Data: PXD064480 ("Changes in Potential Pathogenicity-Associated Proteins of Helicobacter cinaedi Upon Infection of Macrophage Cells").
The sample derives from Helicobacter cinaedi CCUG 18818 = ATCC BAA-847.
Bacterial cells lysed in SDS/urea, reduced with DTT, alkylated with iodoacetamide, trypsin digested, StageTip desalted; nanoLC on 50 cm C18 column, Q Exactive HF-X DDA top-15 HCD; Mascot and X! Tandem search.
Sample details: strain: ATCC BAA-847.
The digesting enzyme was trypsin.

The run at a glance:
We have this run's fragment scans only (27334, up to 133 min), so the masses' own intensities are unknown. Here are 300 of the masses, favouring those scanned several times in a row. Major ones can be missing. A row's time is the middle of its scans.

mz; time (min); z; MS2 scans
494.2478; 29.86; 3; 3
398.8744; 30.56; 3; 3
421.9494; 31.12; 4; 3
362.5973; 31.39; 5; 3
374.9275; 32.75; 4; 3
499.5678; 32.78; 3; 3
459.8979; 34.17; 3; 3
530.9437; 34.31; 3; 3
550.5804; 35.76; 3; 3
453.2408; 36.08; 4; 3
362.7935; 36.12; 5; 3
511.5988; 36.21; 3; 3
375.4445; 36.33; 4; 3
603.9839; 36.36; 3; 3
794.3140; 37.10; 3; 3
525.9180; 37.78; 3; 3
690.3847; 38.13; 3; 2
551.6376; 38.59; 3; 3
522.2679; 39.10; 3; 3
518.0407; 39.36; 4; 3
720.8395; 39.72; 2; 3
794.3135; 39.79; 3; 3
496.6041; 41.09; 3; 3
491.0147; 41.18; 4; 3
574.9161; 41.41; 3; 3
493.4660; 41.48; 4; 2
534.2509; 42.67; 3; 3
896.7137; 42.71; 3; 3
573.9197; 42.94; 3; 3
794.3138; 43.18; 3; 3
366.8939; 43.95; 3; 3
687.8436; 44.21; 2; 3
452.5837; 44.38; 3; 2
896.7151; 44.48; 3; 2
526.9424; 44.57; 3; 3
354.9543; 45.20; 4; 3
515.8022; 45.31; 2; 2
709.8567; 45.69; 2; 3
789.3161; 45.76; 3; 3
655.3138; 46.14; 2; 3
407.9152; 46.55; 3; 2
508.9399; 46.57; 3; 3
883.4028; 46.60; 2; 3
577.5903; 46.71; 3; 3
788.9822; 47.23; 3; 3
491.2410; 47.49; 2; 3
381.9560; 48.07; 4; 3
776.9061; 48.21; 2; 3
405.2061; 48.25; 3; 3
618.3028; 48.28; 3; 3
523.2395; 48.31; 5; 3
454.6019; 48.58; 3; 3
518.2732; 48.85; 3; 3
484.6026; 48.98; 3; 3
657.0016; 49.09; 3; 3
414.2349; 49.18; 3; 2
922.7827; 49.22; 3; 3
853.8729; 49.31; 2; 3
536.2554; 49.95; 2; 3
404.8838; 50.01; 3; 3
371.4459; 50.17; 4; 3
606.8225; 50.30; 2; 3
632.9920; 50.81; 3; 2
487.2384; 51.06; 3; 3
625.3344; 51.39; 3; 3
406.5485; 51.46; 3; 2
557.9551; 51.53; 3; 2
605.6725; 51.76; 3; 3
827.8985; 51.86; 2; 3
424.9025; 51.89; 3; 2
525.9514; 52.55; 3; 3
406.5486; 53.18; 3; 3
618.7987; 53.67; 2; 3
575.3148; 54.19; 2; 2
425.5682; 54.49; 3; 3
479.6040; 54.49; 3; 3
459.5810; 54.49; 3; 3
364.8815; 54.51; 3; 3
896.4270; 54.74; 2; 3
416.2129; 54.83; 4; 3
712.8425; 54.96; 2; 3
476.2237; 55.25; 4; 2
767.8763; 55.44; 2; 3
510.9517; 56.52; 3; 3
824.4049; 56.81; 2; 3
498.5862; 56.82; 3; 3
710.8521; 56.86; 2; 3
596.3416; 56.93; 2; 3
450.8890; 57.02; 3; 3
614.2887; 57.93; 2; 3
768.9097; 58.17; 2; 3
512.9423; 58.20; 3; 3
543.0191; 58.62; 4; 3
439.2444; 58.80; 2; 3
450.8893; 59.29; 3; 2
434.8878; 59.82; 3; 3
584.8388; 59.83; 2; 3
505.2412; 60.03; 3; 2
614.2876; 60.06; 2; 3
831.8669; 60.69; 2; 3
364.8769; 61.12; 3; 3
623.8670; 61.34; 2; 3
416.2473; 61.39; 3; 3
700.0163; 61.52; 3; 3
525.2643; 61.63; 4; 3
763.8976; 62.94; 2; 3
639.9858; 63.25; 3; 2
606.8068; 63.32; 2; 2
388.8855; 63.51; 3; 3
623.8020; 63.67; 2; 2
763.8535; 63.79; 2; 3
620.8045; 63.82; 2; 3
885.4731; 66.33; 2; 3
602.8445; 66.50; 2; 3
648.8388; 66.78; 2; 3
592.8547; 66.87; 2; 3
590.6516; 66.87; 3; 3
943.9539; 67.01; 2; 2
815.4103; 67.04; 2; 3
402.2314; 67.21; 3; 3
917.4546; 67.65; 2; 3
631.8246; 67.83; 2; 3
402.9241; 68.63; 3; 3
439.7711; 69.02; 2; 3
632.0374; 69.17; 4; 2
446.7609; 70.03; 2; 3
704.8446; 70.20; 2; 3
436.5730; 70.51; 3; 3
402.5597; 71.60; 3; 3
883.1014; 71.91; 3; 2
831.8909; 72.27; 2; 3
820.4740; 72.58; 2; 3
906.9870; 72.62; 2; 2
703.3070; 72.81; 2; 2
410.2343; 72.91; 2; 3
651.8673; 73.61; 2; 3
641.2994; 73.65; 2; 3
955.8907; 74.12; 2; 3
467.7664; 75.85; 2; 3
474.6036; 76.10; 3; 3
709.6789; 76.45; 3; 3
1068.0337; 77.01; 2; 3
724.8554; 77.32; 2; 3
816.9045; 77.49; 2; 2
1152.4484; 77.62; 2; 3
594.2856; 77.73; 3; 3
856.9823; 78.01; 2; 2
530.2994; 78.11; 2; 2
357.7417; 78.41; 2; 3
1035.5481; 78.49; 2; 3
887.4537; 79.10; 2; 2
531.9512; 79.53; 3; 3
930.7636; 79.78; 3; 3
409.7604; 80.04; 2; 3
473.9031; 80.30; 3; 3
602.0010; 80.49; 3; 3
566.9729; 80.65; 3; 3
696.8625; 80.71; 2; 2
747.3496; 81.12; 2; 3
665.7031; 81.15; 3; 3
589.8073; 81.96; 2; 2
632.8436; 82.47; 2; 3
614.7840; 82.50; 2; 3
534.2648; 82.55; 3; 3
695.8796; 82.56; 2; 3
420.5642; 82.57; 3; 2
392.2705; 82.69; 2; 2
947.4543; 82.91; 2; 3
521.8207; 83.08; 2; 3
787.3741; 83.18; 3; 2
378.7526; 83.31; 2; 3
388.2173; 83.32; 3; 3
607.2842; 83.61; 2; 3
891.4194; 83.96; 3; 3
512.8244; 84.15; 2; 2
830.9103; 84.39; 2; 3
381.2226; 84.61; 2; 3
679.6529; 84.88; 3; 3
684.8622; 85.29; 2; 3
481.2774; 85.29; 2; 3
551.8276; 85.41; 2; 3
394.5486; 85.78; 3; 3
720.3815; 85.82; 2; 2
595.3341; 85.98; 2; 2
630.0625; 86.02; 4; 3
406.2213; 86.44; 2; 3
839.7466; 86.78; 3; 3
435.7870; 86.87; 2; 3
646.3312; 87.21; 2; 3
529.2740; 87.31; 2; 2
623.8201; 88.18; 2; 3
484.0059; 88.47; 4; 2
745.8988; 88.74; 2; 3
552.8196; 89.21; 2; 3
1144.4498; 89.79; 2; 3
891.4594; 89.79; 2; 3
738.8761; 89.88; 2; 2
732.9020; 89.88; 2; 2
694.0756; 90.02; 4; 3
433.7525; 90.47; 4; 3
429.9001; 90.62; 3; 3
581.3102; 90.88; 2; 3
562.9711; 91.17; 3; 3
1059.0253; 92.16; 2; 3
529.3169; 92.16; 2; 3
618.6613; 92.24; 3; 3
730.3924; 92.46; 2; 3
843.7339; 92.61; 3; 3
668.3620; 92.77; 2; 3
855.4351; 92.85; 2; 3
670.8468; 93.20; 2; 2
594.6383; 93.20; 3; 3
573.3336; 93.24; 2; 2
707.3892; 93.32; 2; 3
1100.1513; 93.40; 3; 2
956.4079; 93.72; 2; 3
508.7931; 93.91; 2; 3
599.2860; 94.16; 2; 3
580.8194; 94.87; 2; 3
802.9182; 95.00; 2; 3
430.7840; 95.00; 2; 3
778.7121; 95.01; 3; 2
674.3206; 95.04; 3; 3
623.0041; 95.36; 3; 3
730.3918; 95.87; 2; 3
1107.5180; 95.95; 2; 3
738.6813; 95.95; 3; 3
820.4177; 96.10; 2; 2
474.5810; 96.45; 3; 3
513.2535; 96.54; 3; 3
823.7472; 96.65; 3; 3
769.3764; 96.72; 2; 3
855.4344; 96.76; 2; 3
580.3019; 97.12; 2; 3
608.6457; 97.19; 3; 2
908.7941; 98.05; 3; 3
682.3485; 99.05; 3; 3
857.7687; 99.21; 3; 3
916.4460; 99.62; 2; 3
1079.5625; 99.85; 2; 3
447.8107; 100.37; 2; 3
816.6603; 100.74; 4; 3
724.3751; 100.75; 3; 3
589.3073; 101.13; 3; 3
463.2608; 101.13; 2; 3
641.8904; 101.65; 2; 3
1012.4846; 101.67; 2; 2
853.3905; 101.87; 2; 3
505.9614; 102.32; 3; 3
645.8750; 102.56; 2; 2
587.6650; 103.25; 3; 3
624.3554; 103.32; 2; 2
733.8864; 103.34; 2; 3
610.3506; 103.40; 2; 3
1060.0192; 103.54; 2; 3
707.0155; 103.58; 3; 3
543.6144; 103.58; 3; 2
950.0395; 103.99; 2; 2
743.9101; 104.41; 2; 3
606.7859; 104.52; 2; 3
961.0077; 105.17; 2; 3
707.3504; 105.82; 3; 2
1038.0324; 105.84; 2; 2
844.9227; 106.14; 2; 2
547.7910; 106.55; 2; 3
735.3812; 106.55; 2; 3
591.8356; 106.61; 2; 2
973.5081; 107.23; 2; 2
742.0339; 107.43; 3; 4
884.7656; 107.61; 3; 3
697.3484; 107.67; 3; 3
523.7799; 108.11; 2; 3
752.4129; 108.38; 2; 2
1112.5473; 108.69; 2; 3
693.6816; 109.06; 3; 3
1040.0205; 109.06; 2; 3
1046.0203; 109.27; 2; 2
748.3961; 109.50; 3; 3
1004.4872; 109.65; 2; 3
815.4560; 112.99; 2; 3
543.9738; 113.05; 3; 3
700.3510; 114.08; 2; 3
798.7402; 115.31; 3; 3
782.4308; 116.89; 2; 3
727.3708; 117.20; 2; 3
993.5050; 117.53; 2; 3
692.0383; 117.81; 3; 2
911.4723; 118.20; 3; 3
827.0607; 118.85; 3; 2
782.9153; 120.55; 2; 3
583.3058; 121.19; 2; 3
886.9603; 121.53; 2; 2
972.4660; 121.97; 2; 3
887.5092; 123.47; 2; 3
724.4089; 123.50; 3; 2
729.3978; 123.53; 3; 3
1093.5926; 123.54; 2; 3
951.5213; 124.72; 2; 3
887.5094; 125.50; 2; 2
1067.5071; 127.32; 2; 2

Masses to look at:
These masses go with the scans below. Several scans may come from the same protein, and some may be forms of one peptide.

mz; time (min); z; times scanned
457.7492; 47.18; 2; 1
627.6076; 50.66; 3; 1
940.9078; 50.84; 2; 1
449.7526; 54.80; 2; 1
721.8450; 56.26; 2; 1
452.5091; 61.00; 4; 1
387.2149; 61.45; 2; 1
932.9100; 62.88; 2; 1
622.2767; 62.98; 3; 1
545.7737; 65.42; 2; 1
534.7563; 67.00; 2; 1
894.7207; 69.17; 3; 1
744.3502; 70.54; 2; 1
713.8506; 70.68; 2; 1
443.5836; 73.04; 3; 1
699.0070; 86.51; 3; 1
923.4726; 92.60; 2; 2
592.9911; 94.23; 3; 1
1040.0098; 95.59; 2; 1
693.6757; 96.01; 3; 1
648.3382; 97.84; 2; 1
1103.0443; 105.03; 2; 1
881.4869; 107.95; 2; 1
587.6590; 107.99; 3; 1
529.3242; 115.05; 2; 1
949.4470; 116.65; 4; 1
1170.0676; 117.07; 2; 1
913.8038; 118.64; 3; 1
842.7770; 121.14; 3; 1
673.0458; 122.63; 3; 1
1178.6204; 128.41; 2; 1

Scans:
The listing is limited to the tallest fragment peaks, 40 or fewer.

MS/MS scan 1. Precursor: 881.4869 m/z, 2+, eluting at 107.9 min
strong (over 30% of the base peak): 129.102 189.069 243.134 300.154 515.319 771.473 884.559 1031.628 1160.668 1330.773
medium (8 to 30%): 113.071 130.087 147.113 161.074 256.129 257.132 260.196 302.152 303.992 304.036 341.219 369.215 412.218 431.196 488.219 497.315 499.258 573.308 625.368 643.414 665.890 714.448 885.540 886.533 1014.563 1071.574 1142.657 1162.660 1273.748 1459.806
First choice: GMLEGIEFLGAKPSAIK via the M+1 peak
Estimated probability: 99%
Assignments:
- y1-H2O, 129.102
- y1-NH3, 130.087
- y1, 147.113
- a2, 161.074
- b2, 189.069
- int(LE), 243.134
- int(PSA), 256.129
- y2, 260.196
- int(LEG), 300.154
- b3, 302.152
- int(PSAI), 369.215
- b4, 431.196
- b5, 488.219
- y5, 515.319
- y6, 643.414
- y13(2+), 665.890
- y7, 714.448
- y8, 771.473
- y9, 884.559
- y10, 1031.628
- y11-H2O, 1142.657
- y11, 1160.668
- y12, 1273.748
- y13, 1330.773
- y14, 1459.806

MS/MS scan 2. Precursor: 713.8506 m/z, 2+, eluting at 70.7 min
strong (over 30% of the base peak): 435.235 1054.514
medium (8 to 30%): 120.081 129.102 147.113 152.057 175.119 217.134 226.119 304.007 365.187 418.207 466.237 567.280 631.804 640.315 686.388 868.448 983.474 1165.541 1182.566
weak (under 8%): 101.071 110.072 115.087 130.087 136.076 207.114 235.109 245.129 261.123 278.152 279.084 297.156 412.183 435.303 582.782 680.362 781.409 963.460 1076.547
First choice: FPQADSTLTTSMK
Estimated probability: 99%
Assignments:
- immonium Q, 101.071
- immonium F, 120.081
- y1-H2O, 129.102
- y1-NH3, 130.087
- y1, 147.113
- a2, 217.134
- int(PQ), 226.119
- b2, 245.129
- y2-NH3, 261.123
- y2, 278.152
- int(PQA), 297.156
- y3, 365.187
- int(PQAD), 412.183
- y4, 466.237
- y5, 567.280
- y11-H2O(2+), 582.782
- y12-NH3(2+), 631.804
- y12(2+), 640.315
- y6, 680.362
- y7, 781.409
- y8, 868.448
- y9, 983.474
- y10, 1054.514
- y11-NH3, 1165.541
- y11, 1182.566

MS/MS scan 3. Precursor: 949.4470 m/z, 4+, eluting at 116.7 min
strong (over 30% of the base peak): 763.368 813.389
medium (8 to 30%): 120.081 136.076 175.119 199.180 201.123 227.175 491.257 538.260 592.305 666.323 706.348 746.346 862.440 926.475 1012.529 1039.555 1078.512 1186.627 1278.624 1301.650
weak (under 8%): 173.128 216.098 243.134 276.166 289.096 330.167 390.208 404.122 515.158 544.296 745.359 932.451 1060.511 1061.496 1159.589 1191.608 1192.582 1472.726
First choice: LLVGSLENADFSSQSLEC(cam)QDSSFSLESVGNTTNTR via the M+2 peak
Estimated probability: 90%
Assignments:
- immonium F, 120.081
- int(SL-CO), 173.128
- y1, 175.119
- a2, 199.180
- int(SL), 201.123
- int(SQ), 216.098
- b2, 227.175
- int(LE), 243.134
- y2, 276.166
- int(C(cam)Q), 289.096
- int(SLE), 330.167
- y3, 390.208
- int(C(cam)QD), 404.122
- y4, 491.257
- y5, 592.305
- y6, 706.348
- y7-H2O, 745.359
- y7-NH3, 746.346
- y7, 763.368
- y8, 862.440
- y9-NH3, 932.451
- b10, 1012.529
- y10-H2O, 1060.511
- y10-NH3, 1061.496
- y10, 1078.512
- b11, 1159.589
- y12, 1278.624

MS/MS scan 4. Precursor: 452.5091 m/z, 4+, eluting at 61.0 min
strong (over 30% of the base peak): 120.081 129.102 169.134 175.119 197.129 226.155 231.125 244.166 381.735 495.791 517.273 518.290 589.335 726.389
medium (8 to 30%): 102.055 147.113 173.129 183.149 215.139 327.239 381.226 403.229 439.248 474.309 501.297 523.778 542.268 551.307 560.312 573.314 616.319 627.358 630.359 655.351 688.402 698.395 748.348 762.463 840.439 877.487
First choice: KVVFDVELNGPVKHPK via the M+1 peak
Estimated probability: 90%
Assignments:
- immonium E, 102.055
- immonium F, 120.081
- y1-H2O, 129.102
- y1, 147.113
- y2-H2O, 226.155
- y2, 244.166
- b3, 327.239
- y3, 381.226
- y7(2+), 381.735
- b4, 474.309
- b5, 589.335
- b6, 688.402
- y7, 762.463

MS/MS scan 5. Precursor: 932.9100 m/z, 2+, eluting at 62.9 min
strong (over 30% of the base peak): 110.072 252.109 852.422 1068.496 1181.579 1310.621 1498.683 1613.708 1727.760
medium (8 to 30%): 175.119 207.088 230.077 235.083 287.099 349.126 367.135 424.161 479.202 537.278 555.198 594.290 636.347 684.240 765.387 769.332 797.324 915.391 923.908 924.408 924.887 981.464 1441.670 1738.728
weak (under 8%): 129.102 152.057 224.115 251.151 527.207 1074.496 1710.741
First choice: HNDGMEISESEVYQAR
Estimated probability: 99%
Assignments:
- immonium H, 110.072
- y1, 175.119
- a2, 224.115
- int(ND), 230.077
- b2-NH3, 235.083
- b2, 252.109
- int(NDG), 287.099
- b3-H2O, 349.126
- b3, 367.135
- b4, 424.161
- a5, 527.207
- y4, 537.278
- b5, 555.198
- y5, 636.347
- b6, 684.240
- y6, 765.387
- a7, 769.332
- b7, 797.324
- y7, 852.422
- parent-H2O(2+), 923.908
- y8, 981.464
- y9, 1068.496
- y10, 1181.579
- y11, 1310.621
- y12, 1441.670
- y13, 1498.683
- y14, 1613.708
- y15-NH3, 1710.741
- y15, 1727.760

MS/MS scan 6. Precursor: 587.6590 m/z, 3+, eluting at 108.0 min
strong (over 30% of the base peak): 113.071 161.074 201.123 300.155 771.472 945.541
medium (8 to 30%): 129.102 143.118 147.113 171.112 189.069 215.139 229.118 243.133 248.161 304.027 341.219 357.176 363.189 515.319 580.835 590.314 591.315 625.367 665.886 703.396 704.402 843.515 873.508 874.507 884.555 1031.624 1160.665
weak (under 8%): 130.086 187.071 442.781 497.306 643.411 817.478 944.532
First choice: GMLEGIEFLGAKPSAIK
Estimated probability: 99%
Assignments:
- y1-H2O, 129.102
- y1-NH3, 130.086
- int(GI-CO), 143.118
- y1, 147.113
- a2, 161.074
- int(GI), 171.112
- int(EG), 187.071
- b2, 189.069
- y4-NH3(2+), 201.123
- int(LE-CO), 215.139
- int(LE), 243.133
- y9(2+), 442.781
- y5-H2O, 497.306
- y5, 515.319
- y11(2+), 580.835
- y6, 643.411
- y13(2+), 665.886
- y8, 771.472
- y9, 884.555
- y10, 1031.624
- y11, 1160.665
Another precursor seems to contribute: DIAGILNIDTK, 2+, precursor 586.83. Ions: b2 229.118, y2 248.161, b3 300.155, b4 357.176, y3 363.189, y5 590.314, y6 703.396, y8 873.508

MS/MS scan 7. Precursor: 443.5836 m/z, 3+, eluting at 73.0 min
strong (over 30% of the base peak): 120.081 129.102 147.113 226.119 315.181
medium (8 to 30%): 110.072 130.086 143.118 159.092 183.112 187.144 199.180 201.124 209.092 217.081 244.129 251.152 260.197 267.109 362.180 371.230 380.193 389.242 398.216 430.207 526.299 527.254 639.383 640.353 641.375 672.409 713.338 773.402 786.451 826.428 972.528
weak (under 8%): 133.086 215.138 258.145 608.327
First choice: IDKWFLHEIK
Estimated probability: 99%
Assignments:
- immonium H, 110.072
- immonium F, 120.081
- y1-H2O, 129.102
- y1-NH3, 130.086
- y1, 147.113
- immonium W, 159.092
- a2, 201.124
- int(DK), 244.129
- int(LH), 251.152
- y2, 260.197
- int(HE), 267.109
- int(KW), 315.181
- int(LHE-H2O), 362.180
- y3-H2O, 371.230
- int(LHE), 380.193
- y3, 389.242
- int(FLH), 398.216
- int(DKW), 430.207
- y4, 526.299
- y9(2+), 608.327
- y5, 639.383
- y6, 786.451
- y7, 972.528

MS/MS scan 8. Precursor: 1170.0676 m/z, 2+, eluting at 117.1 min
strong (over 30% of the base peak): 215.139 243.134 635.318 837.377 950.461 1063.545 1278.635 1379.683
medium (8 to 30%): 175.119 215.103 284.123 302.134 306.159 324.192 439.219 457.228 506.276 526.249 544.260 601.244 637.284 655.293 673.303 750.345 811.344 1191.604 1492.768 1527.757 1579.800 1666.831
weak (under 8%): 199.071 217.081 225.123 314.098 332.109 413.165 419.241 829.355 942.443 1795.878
First choice: EIVDSESSITSQILSDESLMR
Estimated probability: 99%
Assignments:
- y1, 175.119
- int(SE-H2O), 199.071
- int(VD), 215.103
- a2, 215.139
- int(SE), 217.081
- b2-H2O, 225.123
- b2, 243.134
- int(VDS-H2O), 284.123
- int(VDS), 302.134
- y2, 306.159
- int(DSE-H2O), 314.098
- b3-H2O, 324.192
- int(DSE), 332.109
- y3, 419.241
- b4-H2O, 439.219
- b4, 457.228
- y4, 506.276
- b5-H2O, 526.249
- b5, 544.260
- y5, 635.318
- b6-H2O, 655.293
- b6, 673.303
- y6, 750.345
- b8-H2O, 829.355
- y7, 837.377
- b9-H2O, 942.443
- y8, 950.461
- y9, 1063.545
- y10, 1191.604
- y11, 1278.635
- y12, 1379.683
- y13, 1492.768
- y14, 1579.800
- y15, 1666.831
- y16, 1795.878

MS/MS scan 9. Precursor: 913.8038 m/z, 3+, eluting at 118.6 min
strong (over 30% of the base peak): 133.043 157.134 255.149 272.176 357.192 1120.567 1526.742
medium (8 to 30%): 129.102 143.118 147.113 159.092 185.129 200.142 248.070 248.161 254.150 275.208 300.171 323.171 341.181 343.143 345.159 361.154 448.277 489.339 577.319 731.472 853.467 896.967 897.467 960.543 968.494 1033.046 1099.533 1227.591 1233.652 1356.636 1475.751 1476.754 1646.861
First choice: ALC(cam)SLETGIFGLNQIC(cam)NDLETIKK via the M+2 peak
Estimated probability: 85%
Assignments:
- y1-H2O, 129.102
- immonium C(cam), 133.043
- y1, 147.113
- a2, 157.134
- b2, 185.129
- y2, 275.208
- int(LC(cam)S-H2O), 343.143
- b3, 345.159
- int(LC(cam)S), 361.154
- y4, 489.339
- y6, 731.472
- y15(2+), 896.967
- y15(2+) M+1, 897.467
- y8, 960.543
- y9, 1120.567
- y10, 1233.652
- y12, 1475.751
- y12 M+1, 1476.754

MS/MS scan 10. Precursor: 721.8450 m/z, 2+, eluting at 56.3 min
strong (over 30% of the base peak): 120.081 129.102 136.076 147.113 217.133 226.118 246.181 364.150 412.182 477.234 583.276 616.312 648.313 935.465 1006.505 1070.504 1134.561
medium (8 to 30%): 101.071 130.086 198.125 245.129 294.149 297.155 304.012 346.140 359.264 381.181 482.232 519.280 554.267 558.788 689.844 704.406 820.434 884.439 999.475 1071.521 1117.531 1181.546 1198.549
Compared with scan 2, the neutral mass is about 15.99 Da heavier. Recurring here: scan 2's b2 and y1. Moved by the same mass: that scan's y2 to 294.149, y3 to 381.181, y4 to 482.232, y5 to 583.276, y8 to 884.439.
First choice: FPQADSTLTTSM(ox)K
Estimated probability: 99%
Assignments:
- immonium Q, 101.071
- immonium F, 120.081
- y1-H2O, 129.102
- y1-NH3, 130.086
- y1, 147.113
- int(PQ-CO), 198.125
- a2, 217.133
- int(PQ), 226.118
- b2, 245.129
- y2, 294.149
- int(PQA), 297.155
- y3-NH3, 364.150
- y3, 381.181
- int(PQAD), 412.182
- y4, 482.232
- y5-CH4SO, 519.280
- y5, 583.276
- y12-CH4SO(2+), 616.312
- y12(2+), 648.313
- parent-CH4SO(2+), 689.844
- y8, 884.439
- y9-CH4SO, 935.465
- y9, 999.475
- y10-CH4SO, 1006.505
- y10, 1070.504
- y11-CH4SO, 1134.561
- y11-NH3, 1181.546

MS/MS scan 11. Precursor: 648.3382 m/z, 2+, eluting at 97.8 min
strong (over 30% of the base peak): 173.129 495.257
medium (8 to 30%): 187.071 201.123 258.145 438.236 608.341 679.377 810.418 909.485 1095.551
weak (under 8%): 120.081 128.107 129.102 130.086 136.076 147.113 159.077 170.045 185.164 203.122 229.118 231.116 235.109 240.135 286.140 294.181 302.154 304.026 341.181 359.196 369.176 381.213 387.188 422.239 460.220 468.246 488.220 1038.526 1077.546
First choice: SIGEVMAIGGSFK
Estimated probability: 99%
Assignments:
- immonium F, 120.081
- y1-H2O, 129.102
- y1-NH3, 130.086
- y1, 147.113
- int(GE-CO), 159.077
- a2, 173.129
- int(GE), 187.071
- b2, 201.123
- int(VM-CO), 203.122
- int(EV), 229.118
- int(VM), 231.116
- int(SF), 235.109
- b3-H2O, 240.135
- b3, 258.145
- int(GEV), 286.140
- y2, 294.181
- int(VMA), 302.154
- b4-H2O, 369.176
- y3, 381.213
- b4, 387.188
- y4, 438.236
- b5-H2O, 468.246
- y5, 495.257
- y6, 608.341
- y7, 679.377
- y8, 810.418
- y9, 909.485
- y10, 1038.526
- y11-H2O, 1077.546
- y11, 1095.551

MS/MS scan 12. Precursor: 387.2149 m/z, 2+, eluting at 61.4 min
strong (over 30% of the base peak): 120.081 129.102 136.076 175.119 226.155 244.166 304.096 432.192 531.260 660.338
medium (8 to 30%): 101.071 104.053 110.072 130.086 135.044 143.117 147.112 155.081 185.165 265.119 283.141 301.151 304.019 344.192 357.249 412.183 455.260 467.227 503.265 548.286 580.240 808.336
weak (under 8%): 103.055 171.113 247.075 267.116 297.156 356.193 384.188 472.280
First choice: IGMDLPK
Estimated probability: 99%
Assignments:
- immonium M, 104.053
- y1-H2O, 129.102
- y1-NH3, 130.086
- a2, 143.117
- y1, 147.112
- b2, 171.113
- y2-H2O, 226.155
- y2, 244.166
- int(GMD), 304.096
- y3, 357.249
- y4, 472.280
- y6, 660.338

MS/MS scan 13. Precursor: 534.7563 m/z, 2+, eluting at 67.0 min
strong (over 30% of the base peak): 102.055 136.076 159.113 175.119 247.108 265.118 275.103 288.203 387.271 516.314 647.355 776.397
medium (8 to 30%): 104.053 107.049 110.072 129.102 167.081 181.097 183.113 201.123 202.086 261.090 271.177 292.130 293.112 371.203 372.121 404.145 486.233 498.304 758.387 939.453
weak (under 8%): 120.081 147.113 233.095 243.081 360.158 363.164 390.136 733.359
First choice: EYEMEVIR
Estimated probability: 99%
Assignments:
- a1, 102.055
- immonium M, 104.053
- immonium Y, 136.076
- y1, 175.119
- int(EM-CO), 233.095
- int(EM-H2O), 243.081
- int(EM), 261.090
- a2, 265.118
- y2-NH3, 271.177
- b2-H2O, 275.103
- y2, 288.203
- b2, 293.112
- int(MEV), 360.158
- int(EME-H2O), 372.121
- y3, 387.271
- int(EME), 390.136
- b3-H2O, 404.145
- y4-H2O, 498.304
- y4, 516.314
- y5, 647.355
- y6-H2O, 758.387
- y6, 776.397
- y7, 939.453

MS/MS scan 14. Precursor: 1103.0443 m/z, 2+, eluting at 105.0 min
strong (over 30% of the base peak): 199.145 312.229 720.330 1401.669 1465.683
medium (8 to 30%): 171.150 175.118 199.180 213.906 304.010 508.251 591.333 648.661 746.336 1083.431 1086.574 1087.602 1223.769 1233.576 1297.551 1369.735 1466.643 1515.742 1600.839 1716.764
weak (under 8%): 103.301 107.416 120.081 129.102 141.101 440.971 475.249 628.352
First choice: VVLINSNPATIM(ox)TDPDFADR
Estimated probability: 90%
Assignments:
- immonium F, 120.081
- a2, 171.150
- y1, 175.118
- b2, 199.145
- b3, 312.229
- y4, 508.251
- y6, 720.330
- y9, 1083.431
- y11-CH4SO, 1233.576
- y11, 1297.551
- y13-CH4SO, 1401.669
- y13, 1465.683

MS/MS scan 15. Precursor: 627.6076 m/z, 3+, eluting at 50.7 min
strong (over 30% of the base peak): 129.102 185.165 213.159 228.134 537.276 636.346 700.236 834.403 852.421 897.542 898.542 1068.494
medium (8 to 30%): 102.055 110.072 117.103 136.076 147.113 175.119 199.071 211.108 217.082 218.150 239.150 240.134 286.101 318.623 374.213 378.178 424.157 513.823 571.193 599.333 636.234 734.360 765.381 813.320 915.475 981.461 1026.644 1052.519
Relative to scan 5, this peptide measures about 16.00 Da heavier. Shared peaks include scan 5's b4, y1, y4, y5, y6, y7, y8 and y9. Shifted by that mass: that scan's b5 to 571.193, b6 to 700.236, b7 to 813.320.
First choice: HNDGM(ox)EISESEVYQAR
Estimated probability: 99%
Assignments:
- immonium E, 102.055
- immonium H, 110.072
- immonium Y, 136.076
- y1, 175.119
- int(SE-H2O), 199.071
- int(SE), 217.082
- b5(2+), 286.101
- y3, 374.213
- b4, 424.157
- y4, 537.276
- b5, 571.193
- b6-CH4SO, 636.234
- y5, 636.346
- b6, 700.236
- y6, 765.381
- b7, 813.320
- y7-H2O, 834.403
- y7, 852.421
- y8, 981.461
- y9, 1068.494

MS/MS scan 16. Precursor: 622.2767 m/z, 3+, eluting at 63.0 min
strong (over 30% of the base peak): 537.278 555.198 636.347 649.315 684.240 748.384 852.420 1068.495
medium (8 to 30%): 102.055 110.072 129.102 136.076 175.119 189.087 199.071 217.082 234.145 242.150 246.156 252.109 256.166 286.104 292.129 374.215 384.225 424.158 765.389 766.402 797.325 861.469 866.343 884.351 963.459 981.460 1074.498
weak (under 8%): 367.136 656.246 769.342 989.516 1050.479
The same neutral mass as scan 5, at another charge and at about the same time. The peaks in common include scan 5's b7, y1, y4, y5, y6, y7, y8 and y9.
First choice: HNDGMEISESEVYQAR
Estimated probability: 99%
Assignments:
- immonium E, 102.055
- immonium H, 110.072
- immonium Y, 136.076
- y1, 175.119
- int(SE-CO), 189.087
- int(SE-H2O), 199.071
- int(SE), 217.082
- y2, 246.156
- b2, 252.109
- int(YQ), 292.129
- b3, 367.136
- y3, 374.215
- b4, 424.158
- y4, 537.278
- b5, 555.198
- y5, 636.347
- a6, 656.246
- b6, 684.240
- y6, 765.389
- b7, 797.325
- y7, 852.420
- b8-H2O, 866.343
- b8, 884.351
- y8-H2O, 963.459
- y8, 981.460
- y9-H2O, 1050.479
- y9, 1068.495
Another precursor seems to contribute: AALQIVGTAADSK, 2+, precursor 622.85. Ions: y2 234.145, b3 256.166, b4 384.225, y7 649.315, y8 748.384, y9 861.469

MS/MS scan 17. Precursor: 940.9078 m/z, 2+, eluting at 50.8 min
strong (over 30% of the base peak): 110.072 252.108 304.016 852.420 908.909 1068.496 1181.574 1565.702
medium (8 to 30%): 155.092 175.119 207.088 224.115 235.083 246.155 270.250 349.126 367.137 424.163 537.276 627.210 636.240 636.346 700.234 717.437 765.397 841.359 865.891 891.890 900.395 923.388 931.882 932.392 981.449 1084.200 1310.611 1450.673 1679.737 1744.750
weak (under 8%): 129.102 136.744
Same neutral mass as scan 15, in a different charge state and at about the same time. Recurring here: that scan's b6, y1, y4, y5, y6, y7, y8 and y9.
First choice: HNDGM(ox)EISESEVYQAR
Estimated probability: 99%
Assignments:
- immonium H, 110.072
- y1, 175.119
- a2, 224.115
- b2-NH3, 235.083
- y2, 246.155
- b2, 252.108
- b3-H2O, 349.126
- b3, 367.137
- b4, 424.163
- y4, 537.276
- b6-CH4SO, 636.240
- y5, 636.346
- b6, 700.234
- y6, 765.397
- y7, 852.420
- parent-CH4SO(2+), 908.909
- parent-NH3(2+), 932.392
- y8, 981.449
- y9, 1068.496
- y10, 1181.574
- y11, 1310.611
- y13-CH4SO, 1450.673
- y14-CH4SO, 1565.702
- y15-CH4SO, 1679.737

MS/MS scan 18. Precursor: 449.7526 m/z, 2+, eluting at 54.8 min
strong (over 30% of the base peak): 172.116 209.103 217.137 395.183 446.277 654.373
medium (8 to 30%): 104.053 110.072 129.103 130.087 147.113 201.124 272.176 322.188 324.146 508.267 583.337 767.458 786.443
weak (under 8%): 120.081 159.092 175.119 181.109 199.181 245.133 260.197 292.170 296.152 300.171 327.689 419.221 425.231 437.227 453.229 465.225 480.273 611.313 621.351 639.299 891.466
First choice: MIAHWLK
Estimated probability: 99%
Assignments:
- immonium M, 104.053
- immonium H, 110.072
- y1-H2O, 129.103
- y1-NH3, 130.087
- y1, 147.113
- immonium W, 159.092
- int(AH-CO), 181.109
- int(AH), 209.103
- a2, 217.137
- b2, 245.133
- y2, 260.197
- int(WL-CO), 272.176
- y4(2+), 292.170
- int(HW-CO), 296.152
- int(WL), 300.171
- int(IAH), 322.188
- int(HW), 324.146
- y5(2+), 327.689
- int(AHW), 395.183
- a4, 425.231
- int(HWL), 437.227
- y3, 446.277
- b4, 453.229
- int(IAHW), 508.267
- y4, 583.337
- y5, 654.373
- y6, 767.458

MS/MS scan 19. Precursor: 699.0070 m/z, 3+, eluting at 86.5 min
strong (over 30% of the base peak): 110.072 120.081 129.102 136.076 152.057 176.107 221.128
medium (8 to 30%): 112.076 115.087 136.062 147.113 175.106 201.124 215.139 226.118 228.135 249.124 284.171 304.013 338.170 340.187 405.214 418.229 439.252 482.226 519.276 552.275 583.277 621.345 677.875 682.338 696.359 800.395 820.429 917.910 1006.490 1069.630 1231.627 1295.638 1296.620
Against scan 10, this peptide measures about 652.32 Da heavier. The peaks in common include scan 10's y1, y4 and y5.
First choice: FTFEKFPQADSTLTTSM(ox)K
Estimated probability: 90%
Assignments:
- immonium F, 120.081
- y1-H2O, 129.102
- y1, 147.113
- a2, 221.128
- b2, 249.124
- int(FEK), 405.214
- y4-CH4SO, 418.229
- y4, 482.226
- y5-CH4SO, 519.276
- y5, 583.277
- y6, 696.359
- b6, 800.395

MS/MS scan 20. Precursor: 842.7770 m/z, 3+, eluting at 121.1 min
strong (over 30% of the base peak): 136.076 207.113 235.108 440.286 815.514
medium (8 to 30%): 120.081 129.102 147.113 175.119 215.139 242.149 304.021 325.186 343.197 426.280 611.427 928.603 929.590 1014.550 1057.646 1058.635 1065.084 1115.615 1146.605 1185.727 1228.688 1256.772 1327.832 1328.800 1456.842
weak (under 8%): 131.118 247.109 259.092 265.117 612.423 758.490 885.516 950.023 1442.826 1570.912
First choice: YAYTEEEALEAAKEIGFPLIIR
Estimated probability: 99%
Assignments:
- immonium F, 120.081
- immonium Y, 136.076
- y1, 175.119
- a2, 207.113
- b2, 235.108
- int(YT-H2O), 247.109
- int(EE), 259.092
- int(YT), 265.117
- y5, 611.427
- y6, 758.490
- y7, 815.514
- y16(2+), 885.516
- y8, 928.603
- y17(2+), 950.023
- y18(2+), 1014.550
- y9, 1057.646
- y19(2+), 1065.084
- y20(2+), 1146.605
- y10, 1185.727
- y11, 1256.772
- y12, 1327.832
- y13, 1456.842

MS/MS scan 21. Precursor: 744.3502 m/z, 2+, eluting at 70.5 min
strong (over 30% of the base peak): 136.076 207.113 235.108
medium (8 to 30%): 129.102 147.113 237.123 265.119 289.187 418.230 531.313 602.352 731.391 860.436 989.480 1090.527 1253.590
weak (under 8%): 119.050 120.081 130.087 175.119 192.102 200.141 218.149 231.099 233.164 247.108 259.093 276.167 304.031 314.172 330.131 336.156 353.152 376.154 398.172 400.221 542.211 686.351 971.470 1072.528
Relative to scan 20, this peptide measures about 1038.62 Da lighter. The peaks in common include scan 20's b2. Shifted by that mass: scan 20's y11 to 218.149 (y2 here), y13 to 418.230 (y4 here).
First choice: YAYTEEEALEAAK
Estimated probability: 99%
Assignments:
- y1-H2O, 129.102
- y1-NH3, 130.087
- immonium Y, 136.076
- y1, 147.113
- y2-H2O, 200.141
- a2, 207.113
- y2, 218.149
- int(TE), 231.099
- b2, 235.108
- int(YT-CO), 237.123
- int(YT-H2O), 247.108
- int(EE), 259.093
- int(YT), 265.119
- y3, 289.187
- int(EAL), 314.172
- int(EEA), 330.131
- int(AYT), 336.156
- b3, 398.172
- y4-H2O, 400.221
- y4, 418.230
- y5, 531.313
- y6, 602.352
- y7, 731.391
- y8, 860.436
- y9-H2O, 971.470
- y9, 989.480
- y10, 1090.527
- y11, 1253.590

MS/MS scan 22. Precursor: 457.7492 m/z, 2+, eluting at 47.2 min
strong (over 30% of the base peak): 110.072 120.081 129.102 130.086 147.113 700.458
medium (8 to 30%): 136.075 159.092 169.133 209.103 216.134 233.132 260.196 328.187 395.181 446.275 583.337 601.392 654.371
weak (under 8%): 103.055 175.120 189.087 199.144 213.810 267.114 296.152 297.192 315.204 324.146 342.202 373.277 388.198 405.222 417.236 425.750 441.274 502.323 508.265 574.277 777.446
Relative to scan 18, this peptide measures about 15.99 Da heavier. Shared peaks include that scan's y1, y2, y3, y4 and y5.
First choice: M(ox)IAHWLK
Estimated probability: 99%
Assignments:
- immonium H, 110.072
- y1-H2O, 129.102
- y1-NH3, 130.086
- y1, 147.113
- immonium W, 159.092
- a2, 233.132
- y2, 260.196
- int(AHW), 395.181
- b4-CH4SO, 405.222
- parent-CH4SO(2+), 425.750
- y3, 446.275
- int(IAHW), 508.265
- y4, 583.337
- y5, 654.371
Another precursor seems to contribute: SKVVELLK, 2+, precursor 458.30. Ions: b2 216.134, b3 315.204, y3 373.277, y4 502.323, y5 601.392, y6 700.458

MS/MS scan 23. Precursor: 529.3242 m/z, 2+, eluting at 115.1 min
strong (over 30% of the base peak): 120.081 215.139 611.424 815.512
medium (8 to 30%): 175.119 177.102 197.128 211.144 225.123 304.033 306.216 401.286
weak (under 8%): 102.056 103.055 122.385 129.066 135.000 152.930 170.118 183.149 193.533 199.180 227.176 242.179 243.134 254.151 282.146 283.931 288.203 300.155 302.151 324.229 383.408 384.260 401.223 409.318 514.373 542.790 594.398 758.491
Compared with scan 20, the neutral mass is about 1468.68 Da lighter. Recurring here: scan 20's y1, y5, y6 and y7.
First choice: EIGFPLIIR
Estimated probability: 99%
Assignments:
- a1, 102.056
- immonium F, 120.081
- y1, 175.119
- int(PL-CO), 183.149
- int(LI-CO), 199.180
- int(PL), 211.144
- a2, 215.139
- b2-H2O, 225.123
- int(LI), 227.176
- b2, 243.134
- b3-H2O, 282.146
- y2, 288.203
- b3, 300.155
- int(GFP), 302.151
- y5(2+), 306.216
- int(PLI), 324.229
- y3-NH3, 384.260
- y3, 401.286
- y4, 514.373
- y5-NH3, 594.398
- y5, 611.424
- y6, 758.491
- y7, 815.512

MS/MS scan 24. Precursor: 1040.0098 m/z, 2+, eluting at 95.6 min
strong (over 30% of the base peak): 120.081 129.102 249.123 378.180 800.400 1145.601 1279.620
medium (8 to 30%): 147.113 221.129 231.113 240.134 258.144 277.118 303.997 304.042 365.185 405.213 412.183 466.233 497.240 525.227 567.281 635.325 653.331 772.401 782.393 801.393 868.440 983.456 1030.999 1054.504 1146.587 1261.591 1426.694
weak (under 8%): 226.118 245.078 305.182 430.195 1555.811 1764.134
Compared with scan 19, this peptide measures about 15.99 Da lighter. The peaks in common include scan 19's b2, b6 and y1. Moved by the same mass: that scan's y4 to 466.233, y5 to 567.281.
First choice: FTFEKFPQADSTLTTSMK
Estimated probability: 99%
Assignments:
- immonium F, 120.081
- y1-H2O, 129.102
- y1, 147.113
- a2, 221.129
- int(PQ), 226.118
- b2-H2O, 231.113
- int(EK-H2O), 240.134
- b2, 249.123
- int(EK), 258.144
- int(FE), 277.118
- y3, 365.185
- b3-H2O, 378.180
- int(FEK), 405.213
- int(PQAD), 412.183
- y4, 466.233
- a4, 497.240
- b4, 525.227
- y5, 567.281
- b5-H2O, 635.325
- b5, 653.331
- a6, 772.401
- b6-H2O, 782.393
- b6, 800.400
- y8, 868.440
- y9, 983.456
- parent-H2O(2+), 1030.999
- y10, 1054.504
- y12-H2O, 1261.591
- y12, 1279.620
- y13, 1426.694

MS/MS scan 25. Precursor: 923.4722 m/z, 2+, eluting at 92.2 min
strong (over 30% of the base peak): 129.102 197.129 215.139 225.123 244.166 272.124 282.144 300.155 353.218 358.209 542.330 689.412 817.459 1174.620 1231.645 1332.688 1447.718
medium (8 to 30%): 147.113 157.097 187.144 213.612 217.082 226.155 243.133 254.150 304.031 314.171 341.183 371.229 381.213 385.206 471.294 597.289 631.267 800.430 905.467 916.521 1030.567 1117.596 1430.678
First choice: EIGVDTGGSNVQFAINPK
Estimated probability: 99%
Assignments:
- y1-H2O, 129.102
- y1, 147.113
- int(GV), 157.097
- a2, 215.139
- int(DT), 217.082
- b2-H2O, 225.123
- y2-H2O, 226.155
- b2, 243.133
- y2, 244.166
- int(GVD), 272.124
- b3-H2O, 282.144
- b3, 300.155
- y3-NH3, 341.183
- y3, 358.209
- b4-H2O, 381.213
- int(IGVD), 385.206
- y4, 471.294
- y5, 542.330
- b6-H2O, 597.289
- y7-NH3, 800.430
- y7, 817.459
- y8, 916.521
- y9, 1030.567
- y10, 1117.596
- y11, 1174.620
- y12, 1231.645
- y13, 1332.688
- y14-NH3, 1430.678
- y14, 1447.718

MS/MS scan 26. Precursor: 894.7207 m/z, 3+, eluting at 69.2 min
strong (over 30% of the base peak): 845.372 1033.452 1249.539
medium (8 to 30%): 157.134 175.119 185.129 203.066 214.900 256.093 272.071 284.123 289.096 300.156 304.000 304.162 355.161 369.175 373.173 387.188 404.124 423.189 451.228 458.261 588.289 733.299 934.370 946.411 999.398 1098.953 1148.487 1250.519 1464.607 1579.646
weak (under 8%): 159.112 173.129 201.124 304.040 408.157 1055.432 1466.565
First choice: IADSVSLEC(cam)QN(deam)SQTDSTPC(cam)HFER
Estimated probability: 90%
Assignments:
- a2, 157.134
- int(SL-CO), 173.129
- y1, 175.119
- b2, 185.129
- int(SL), 201.124
- int(DS), 203.066
- int(C(cam)Q), 289.096
- b3, 300.156
- y2, 304.162
- b4-H2O, 369.175
- int(ADSV), 373.173
- b4, 387.188
- int(C(cam)QN(deam)), 404.124
- y6(2+), 423.189
- y3, 451.228
- y4, 588.289
- y6, 845.372
- y15(2+), 934.370
- y7, 946.411
- y8, 1033.452
- y17(2+), 1055.432
- y18(2+), 1098.953
- y9, 1148.487
- y10, 1249.539
- y12, 1464.607
- y13, 1579.646

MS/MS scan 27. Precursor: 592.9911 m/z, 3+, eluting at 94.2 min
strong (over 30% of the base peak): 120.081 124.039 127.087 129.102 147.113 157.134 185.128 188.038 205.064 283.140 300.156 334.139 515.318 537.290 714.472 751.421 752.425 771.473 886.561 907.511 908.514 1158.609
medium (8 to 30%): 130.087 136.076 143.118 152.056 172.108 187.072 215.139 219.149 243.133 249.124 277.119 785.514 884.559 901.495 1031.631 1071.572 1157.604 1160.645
Against scan 6, this peptide measures about 16.00 Da heavier. Shared peaks include that scan's y1, y5, y8, y9 and y10. Shifted by that mass: scan 6's b2 to 205.064.
First choice: GM(ox)LEGIEFLGAKPSAIK
Estimated probability: 90%
Assignments:
- immonium F, 120.081
- y1-H2O, 129.102
- y1-NH3, 130.087
- y1, 147.113
- b2, 205.064
- int(LEG), 300.156
- y5, 515.318
- y8, 771.473
- y9, 884.559
- y10, 1031.631

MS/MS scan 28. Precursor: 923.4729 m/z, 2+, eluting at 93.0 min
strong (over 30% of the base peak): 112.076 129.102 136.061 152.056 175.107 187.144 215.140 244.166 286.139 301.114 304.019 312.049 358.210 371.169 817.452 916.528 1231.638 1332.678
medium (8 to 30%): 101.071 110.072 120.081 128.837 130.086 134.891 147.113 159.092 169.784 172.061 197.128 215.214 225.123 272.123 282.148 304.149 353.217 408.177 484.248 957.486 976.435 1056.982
The same precursor as scan 25. The peaks in common include scan 25's y1, y2, y3, y7, y8, y12 and y13.
First choice: EIGVDTGGSNVQFAINPK
Estimated probability: 90%
Assignments:
- immonium Q, 101.071
- immonium F, 120.081
- y1-H2O, 129.102
- y1-NH3, 130.086
- y1, 147.113
- a2, 215.140
- b2-H2O, 225.123
- y2, 244.166
- int(GVD), 272.123
- b3-H2O, 282.148
- y3, 358.210
- y7, 817.452
- y8, 916.528
- y12, 1231.638
- y13, 1332.678

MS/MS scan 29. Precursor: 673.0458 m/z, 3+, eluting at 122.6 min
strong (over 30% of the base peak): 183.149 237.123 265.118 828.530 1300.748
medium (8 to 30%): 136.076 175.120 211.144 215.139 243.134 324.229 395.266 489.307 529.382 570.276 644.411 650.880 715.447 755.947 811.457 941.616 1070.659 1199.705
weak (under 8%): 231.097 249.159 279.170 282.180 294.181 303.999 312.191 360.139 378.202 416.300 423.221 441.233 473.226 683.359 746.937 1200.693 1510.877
First choice: TYIEPITEEIIADIIKR
Estimated probability: 99%
Assignments:
- immonium Y, 136.076
- y1, 175.120
- int(PI-CO), 183.149
- int(PI), 211.144
- int(IT), 215.139
- int(TE), 231.097
- a2, 237.123
- int(IE), 243.134
- b2, 265.118
- int(PIT-H2O), 294.181
- int(PIT), 312.191
- int(TEE), 360.139
- b3, 378.202
- y3, 416.300
- int(EPIT), 441.233
- int(ITEE), 473.226
- y4, 529.382
- int(PITEE), 570.276
- y5, 644.411
- y11(2+), 650.880
- int(PITEEI), 683.359
- y6, 715.447
- y13-H2O(2+), 746.937
- y13(2+), 755.947
- y14-H2O(2+), 811.457
- y7, 828.530
- y8, 941.616
- y9, 1070.659
- y10, 1199.705
- y11, 1300.748
- y13, 1510.877

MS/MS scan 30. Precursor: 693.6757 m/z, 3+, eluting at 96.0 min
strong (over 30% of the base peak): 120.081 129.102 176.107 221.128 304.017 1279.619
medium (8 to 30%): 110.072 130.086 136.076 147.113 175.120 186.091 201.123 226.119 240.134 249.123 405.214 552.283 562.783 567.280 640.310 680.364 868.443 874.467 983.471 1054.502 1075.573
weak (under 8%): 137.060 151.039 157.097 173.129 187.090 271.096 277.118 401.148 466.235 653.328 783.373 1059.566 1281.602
The same neutral mass as scan 24, at another charge and at about the same time. The peaks in common include that scan's b5, y1, y4, y5, y8, y9, y10 and y12.
First choice: FTFEKFPQADSTLTTSMK
Estimated probability: 99%
Assignments:
- immonium F, 120.081
- y1-H2O, 129.102
- y1-NH3, 130.086
- y1, 147.113
- a2, 221.128
- int(PQ), 226.119
- b2, 249.123
- int(FE), 277.118
- int(FEK), 405.214
- y4, 466.235
- int(FEKF), 552.283
- y5, 567.280
- y12(2+), 640.310
- b5, 653.328
- y6, 680.364
- b6-NH3, 783.373
- y8, 868.443
- y9, 983.471
- y10, 1054.502
- y12, 1279.619

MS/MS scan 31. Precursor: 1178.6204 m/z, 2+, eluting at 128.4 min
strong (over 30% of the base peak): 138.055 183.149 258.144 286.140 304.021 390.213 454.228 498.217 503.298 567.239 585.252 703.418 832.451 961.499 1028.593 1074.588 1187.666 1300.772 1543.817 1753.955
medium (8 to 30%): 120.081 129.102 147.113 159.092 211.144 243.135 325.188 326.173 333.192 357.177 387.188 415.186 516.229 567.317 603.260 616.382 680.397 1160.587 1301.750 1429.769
First choice: N(deam)GLETSPINEILIEESLLGWK
Estimated probability: 98%
Assignments:
- y1-H2O, 129.102
- y1, 147.113
- immonium W, 159.092
- int(PI-CO), 183.149
- int(PI), 211.144
- int(LE), 243.135
- a3, 258.144
- b3, 286.140
- int(PIN), 325.188
- y2, 333.192
- int(INE), 357.177
- a4, 387.188
- y3, 390.213
- b4, 415.186
- int(PINE), 454.228
- b5-H2O, 498.217
- y4, 503.298
- b5, 516.229
- int(PINEI), 567.317
- b6-H2O, 585.252
- b6, 603.260
- y5, 616.382
- int(PINEIL), 680.397
- y6, 703.418
- y7, 832.451
- y8, 961.499
- y9, 1074.588
- y10, 1187.666
- y11, 1300.772
- y12, 1429.769
- y13, 1543.817
- y15, 1753.955

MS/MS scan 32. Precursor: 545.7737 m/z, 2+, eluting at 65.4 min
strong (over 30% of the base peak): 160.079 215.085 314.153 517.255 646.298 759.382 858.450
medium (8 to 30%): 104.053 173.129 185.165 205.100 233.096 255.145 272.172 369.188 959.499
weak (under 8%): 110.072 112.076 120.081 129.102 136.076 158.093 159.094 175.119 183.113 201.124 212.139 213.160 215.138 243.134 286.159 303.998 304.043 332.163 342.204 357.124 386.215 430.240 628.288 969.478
First choice: MTVIEMNPR
Estimated probability: 99%
Assignments:
- immonium M, 104.053
- y1-NH3, 158.093
- int(TV-CO), 173.129
- y1, 175.119
- int(TV-H2O), 183.113
- int(VI-CO), 185.165
- int(TV), 201.124
- a2, 205.100
- int(VI), 213.160
- b2-H2O, 215.085
- int(IE-CO), 215.138
- b2, 233.096
- int(IE), 243.134
- y2-NH3, 255.145
- y2, 272.172
- b3-H2O, 314.153
- b3, 332.163
- int(VIE), 342.204
- y3-NH3, 369.188
- y3, 386.215
- y4, 517.255
- y5-H2O, 628.288
- y5, 646.298
- y6, 759.382
- y7, 858.450
- y8, 959.499

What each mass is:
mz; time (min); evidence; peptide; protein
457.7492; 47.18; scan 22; M(ox)IAHWLK; carB
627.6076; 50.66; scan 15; HNDGM(ox)EISESEVYQAR; carB
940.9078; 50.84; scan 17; HNDGM(ox)EISESEVYQAR; carB
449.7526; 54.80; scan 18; MIAHWLK; carB
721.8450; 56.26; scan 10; FPQADSTLTTSM(ox)K; carB
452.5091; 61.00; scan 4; KVVFDVELNGPVKHPK via the M+1 peak; YceI-like domain protein (A0AAI8QF86)
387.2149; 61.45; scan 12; IGMDLPK; carB
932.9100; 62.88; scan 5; HNDGMEISESEVYQAR; carB
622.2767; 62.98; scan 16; HNDGMEISESEVYQAR; carB
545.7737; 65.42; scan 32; MTVIEMNPR; carB
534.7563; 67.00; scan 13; EYEMEVIR; carB
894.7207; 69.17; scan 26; IADSVSLEC(cam)QN(deam)SQTDSTPC(cam)HFER; carB
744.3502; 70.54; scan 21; YAYTEEEALEAAK; carB
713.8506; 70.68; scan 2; FPQADSTLTTSMK; carB
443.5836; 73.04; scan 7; IDKWFLHEIK; carB
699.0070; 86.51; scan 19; FTFEKFPQADSTLTTSM(ox)K; carB
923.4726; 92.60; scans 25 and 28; EIGVDTGGSNVQFAINPK; carB
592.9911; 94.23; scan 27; GM(ox)LEGIEFLGAKPSAIK; carB
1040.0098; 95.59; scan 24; FTFEKFPQADSTLTTSMK; carB
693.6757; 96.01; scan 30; FTFEKFPQADSTLTTSMK; carB
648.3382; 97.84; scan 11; SIGEVMAIGGSFK; carB
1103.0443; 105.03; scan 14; VVLINSNPATIM(ox)TDPDFADR; carB
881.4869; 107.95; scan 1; GMLEGIEFLGAKPSAIK via the M+1 peak; carB
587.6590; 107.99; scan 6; GMLEGIEFLGAKPSAIK; carB
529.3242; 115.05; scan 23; EIGFPLIIR; carB
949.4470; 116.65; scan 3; LLVGSLENADFSSQSLEC(cam)QDSSFSLESVGNTTNTR via the M+2 peak; carB
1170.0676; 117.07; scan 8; EIVDSESSITSQILSDESLMR; carB
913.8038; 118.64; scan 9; ALC(cam)SLETGIFGLNQIC(cam)NDLETIKK via the M+2 peak; carB
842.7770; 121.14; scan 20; YAYTEEEALEAAKEIGFPLIIR; carB
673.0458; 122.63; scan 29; TYIEPITEEIIADIIKR; carB
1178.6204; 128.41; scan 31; N(deam)GLETSPINEILIEESLLGWK; carB

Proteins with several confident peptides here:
- Scans 1, 2, 3, 5, 6, 7, 8, 9, 10, 11, 12, 13, 14, 15, 16, 17, 18, 19, 20, 21, 22, 23, 24, 25, 26, 27, 28, 29, 30, 31 and 32: 21 peptides of Carbamoyl phosphate synthase large chain (carB, A0AAI8QGU9). These scans cover residues 44-80, 106-122, 137-143, 146-167, 192-220, 272-289, 293-301, 358-388, 394-417, 449-479, 490-512 and 573-630 of its 1232 residues.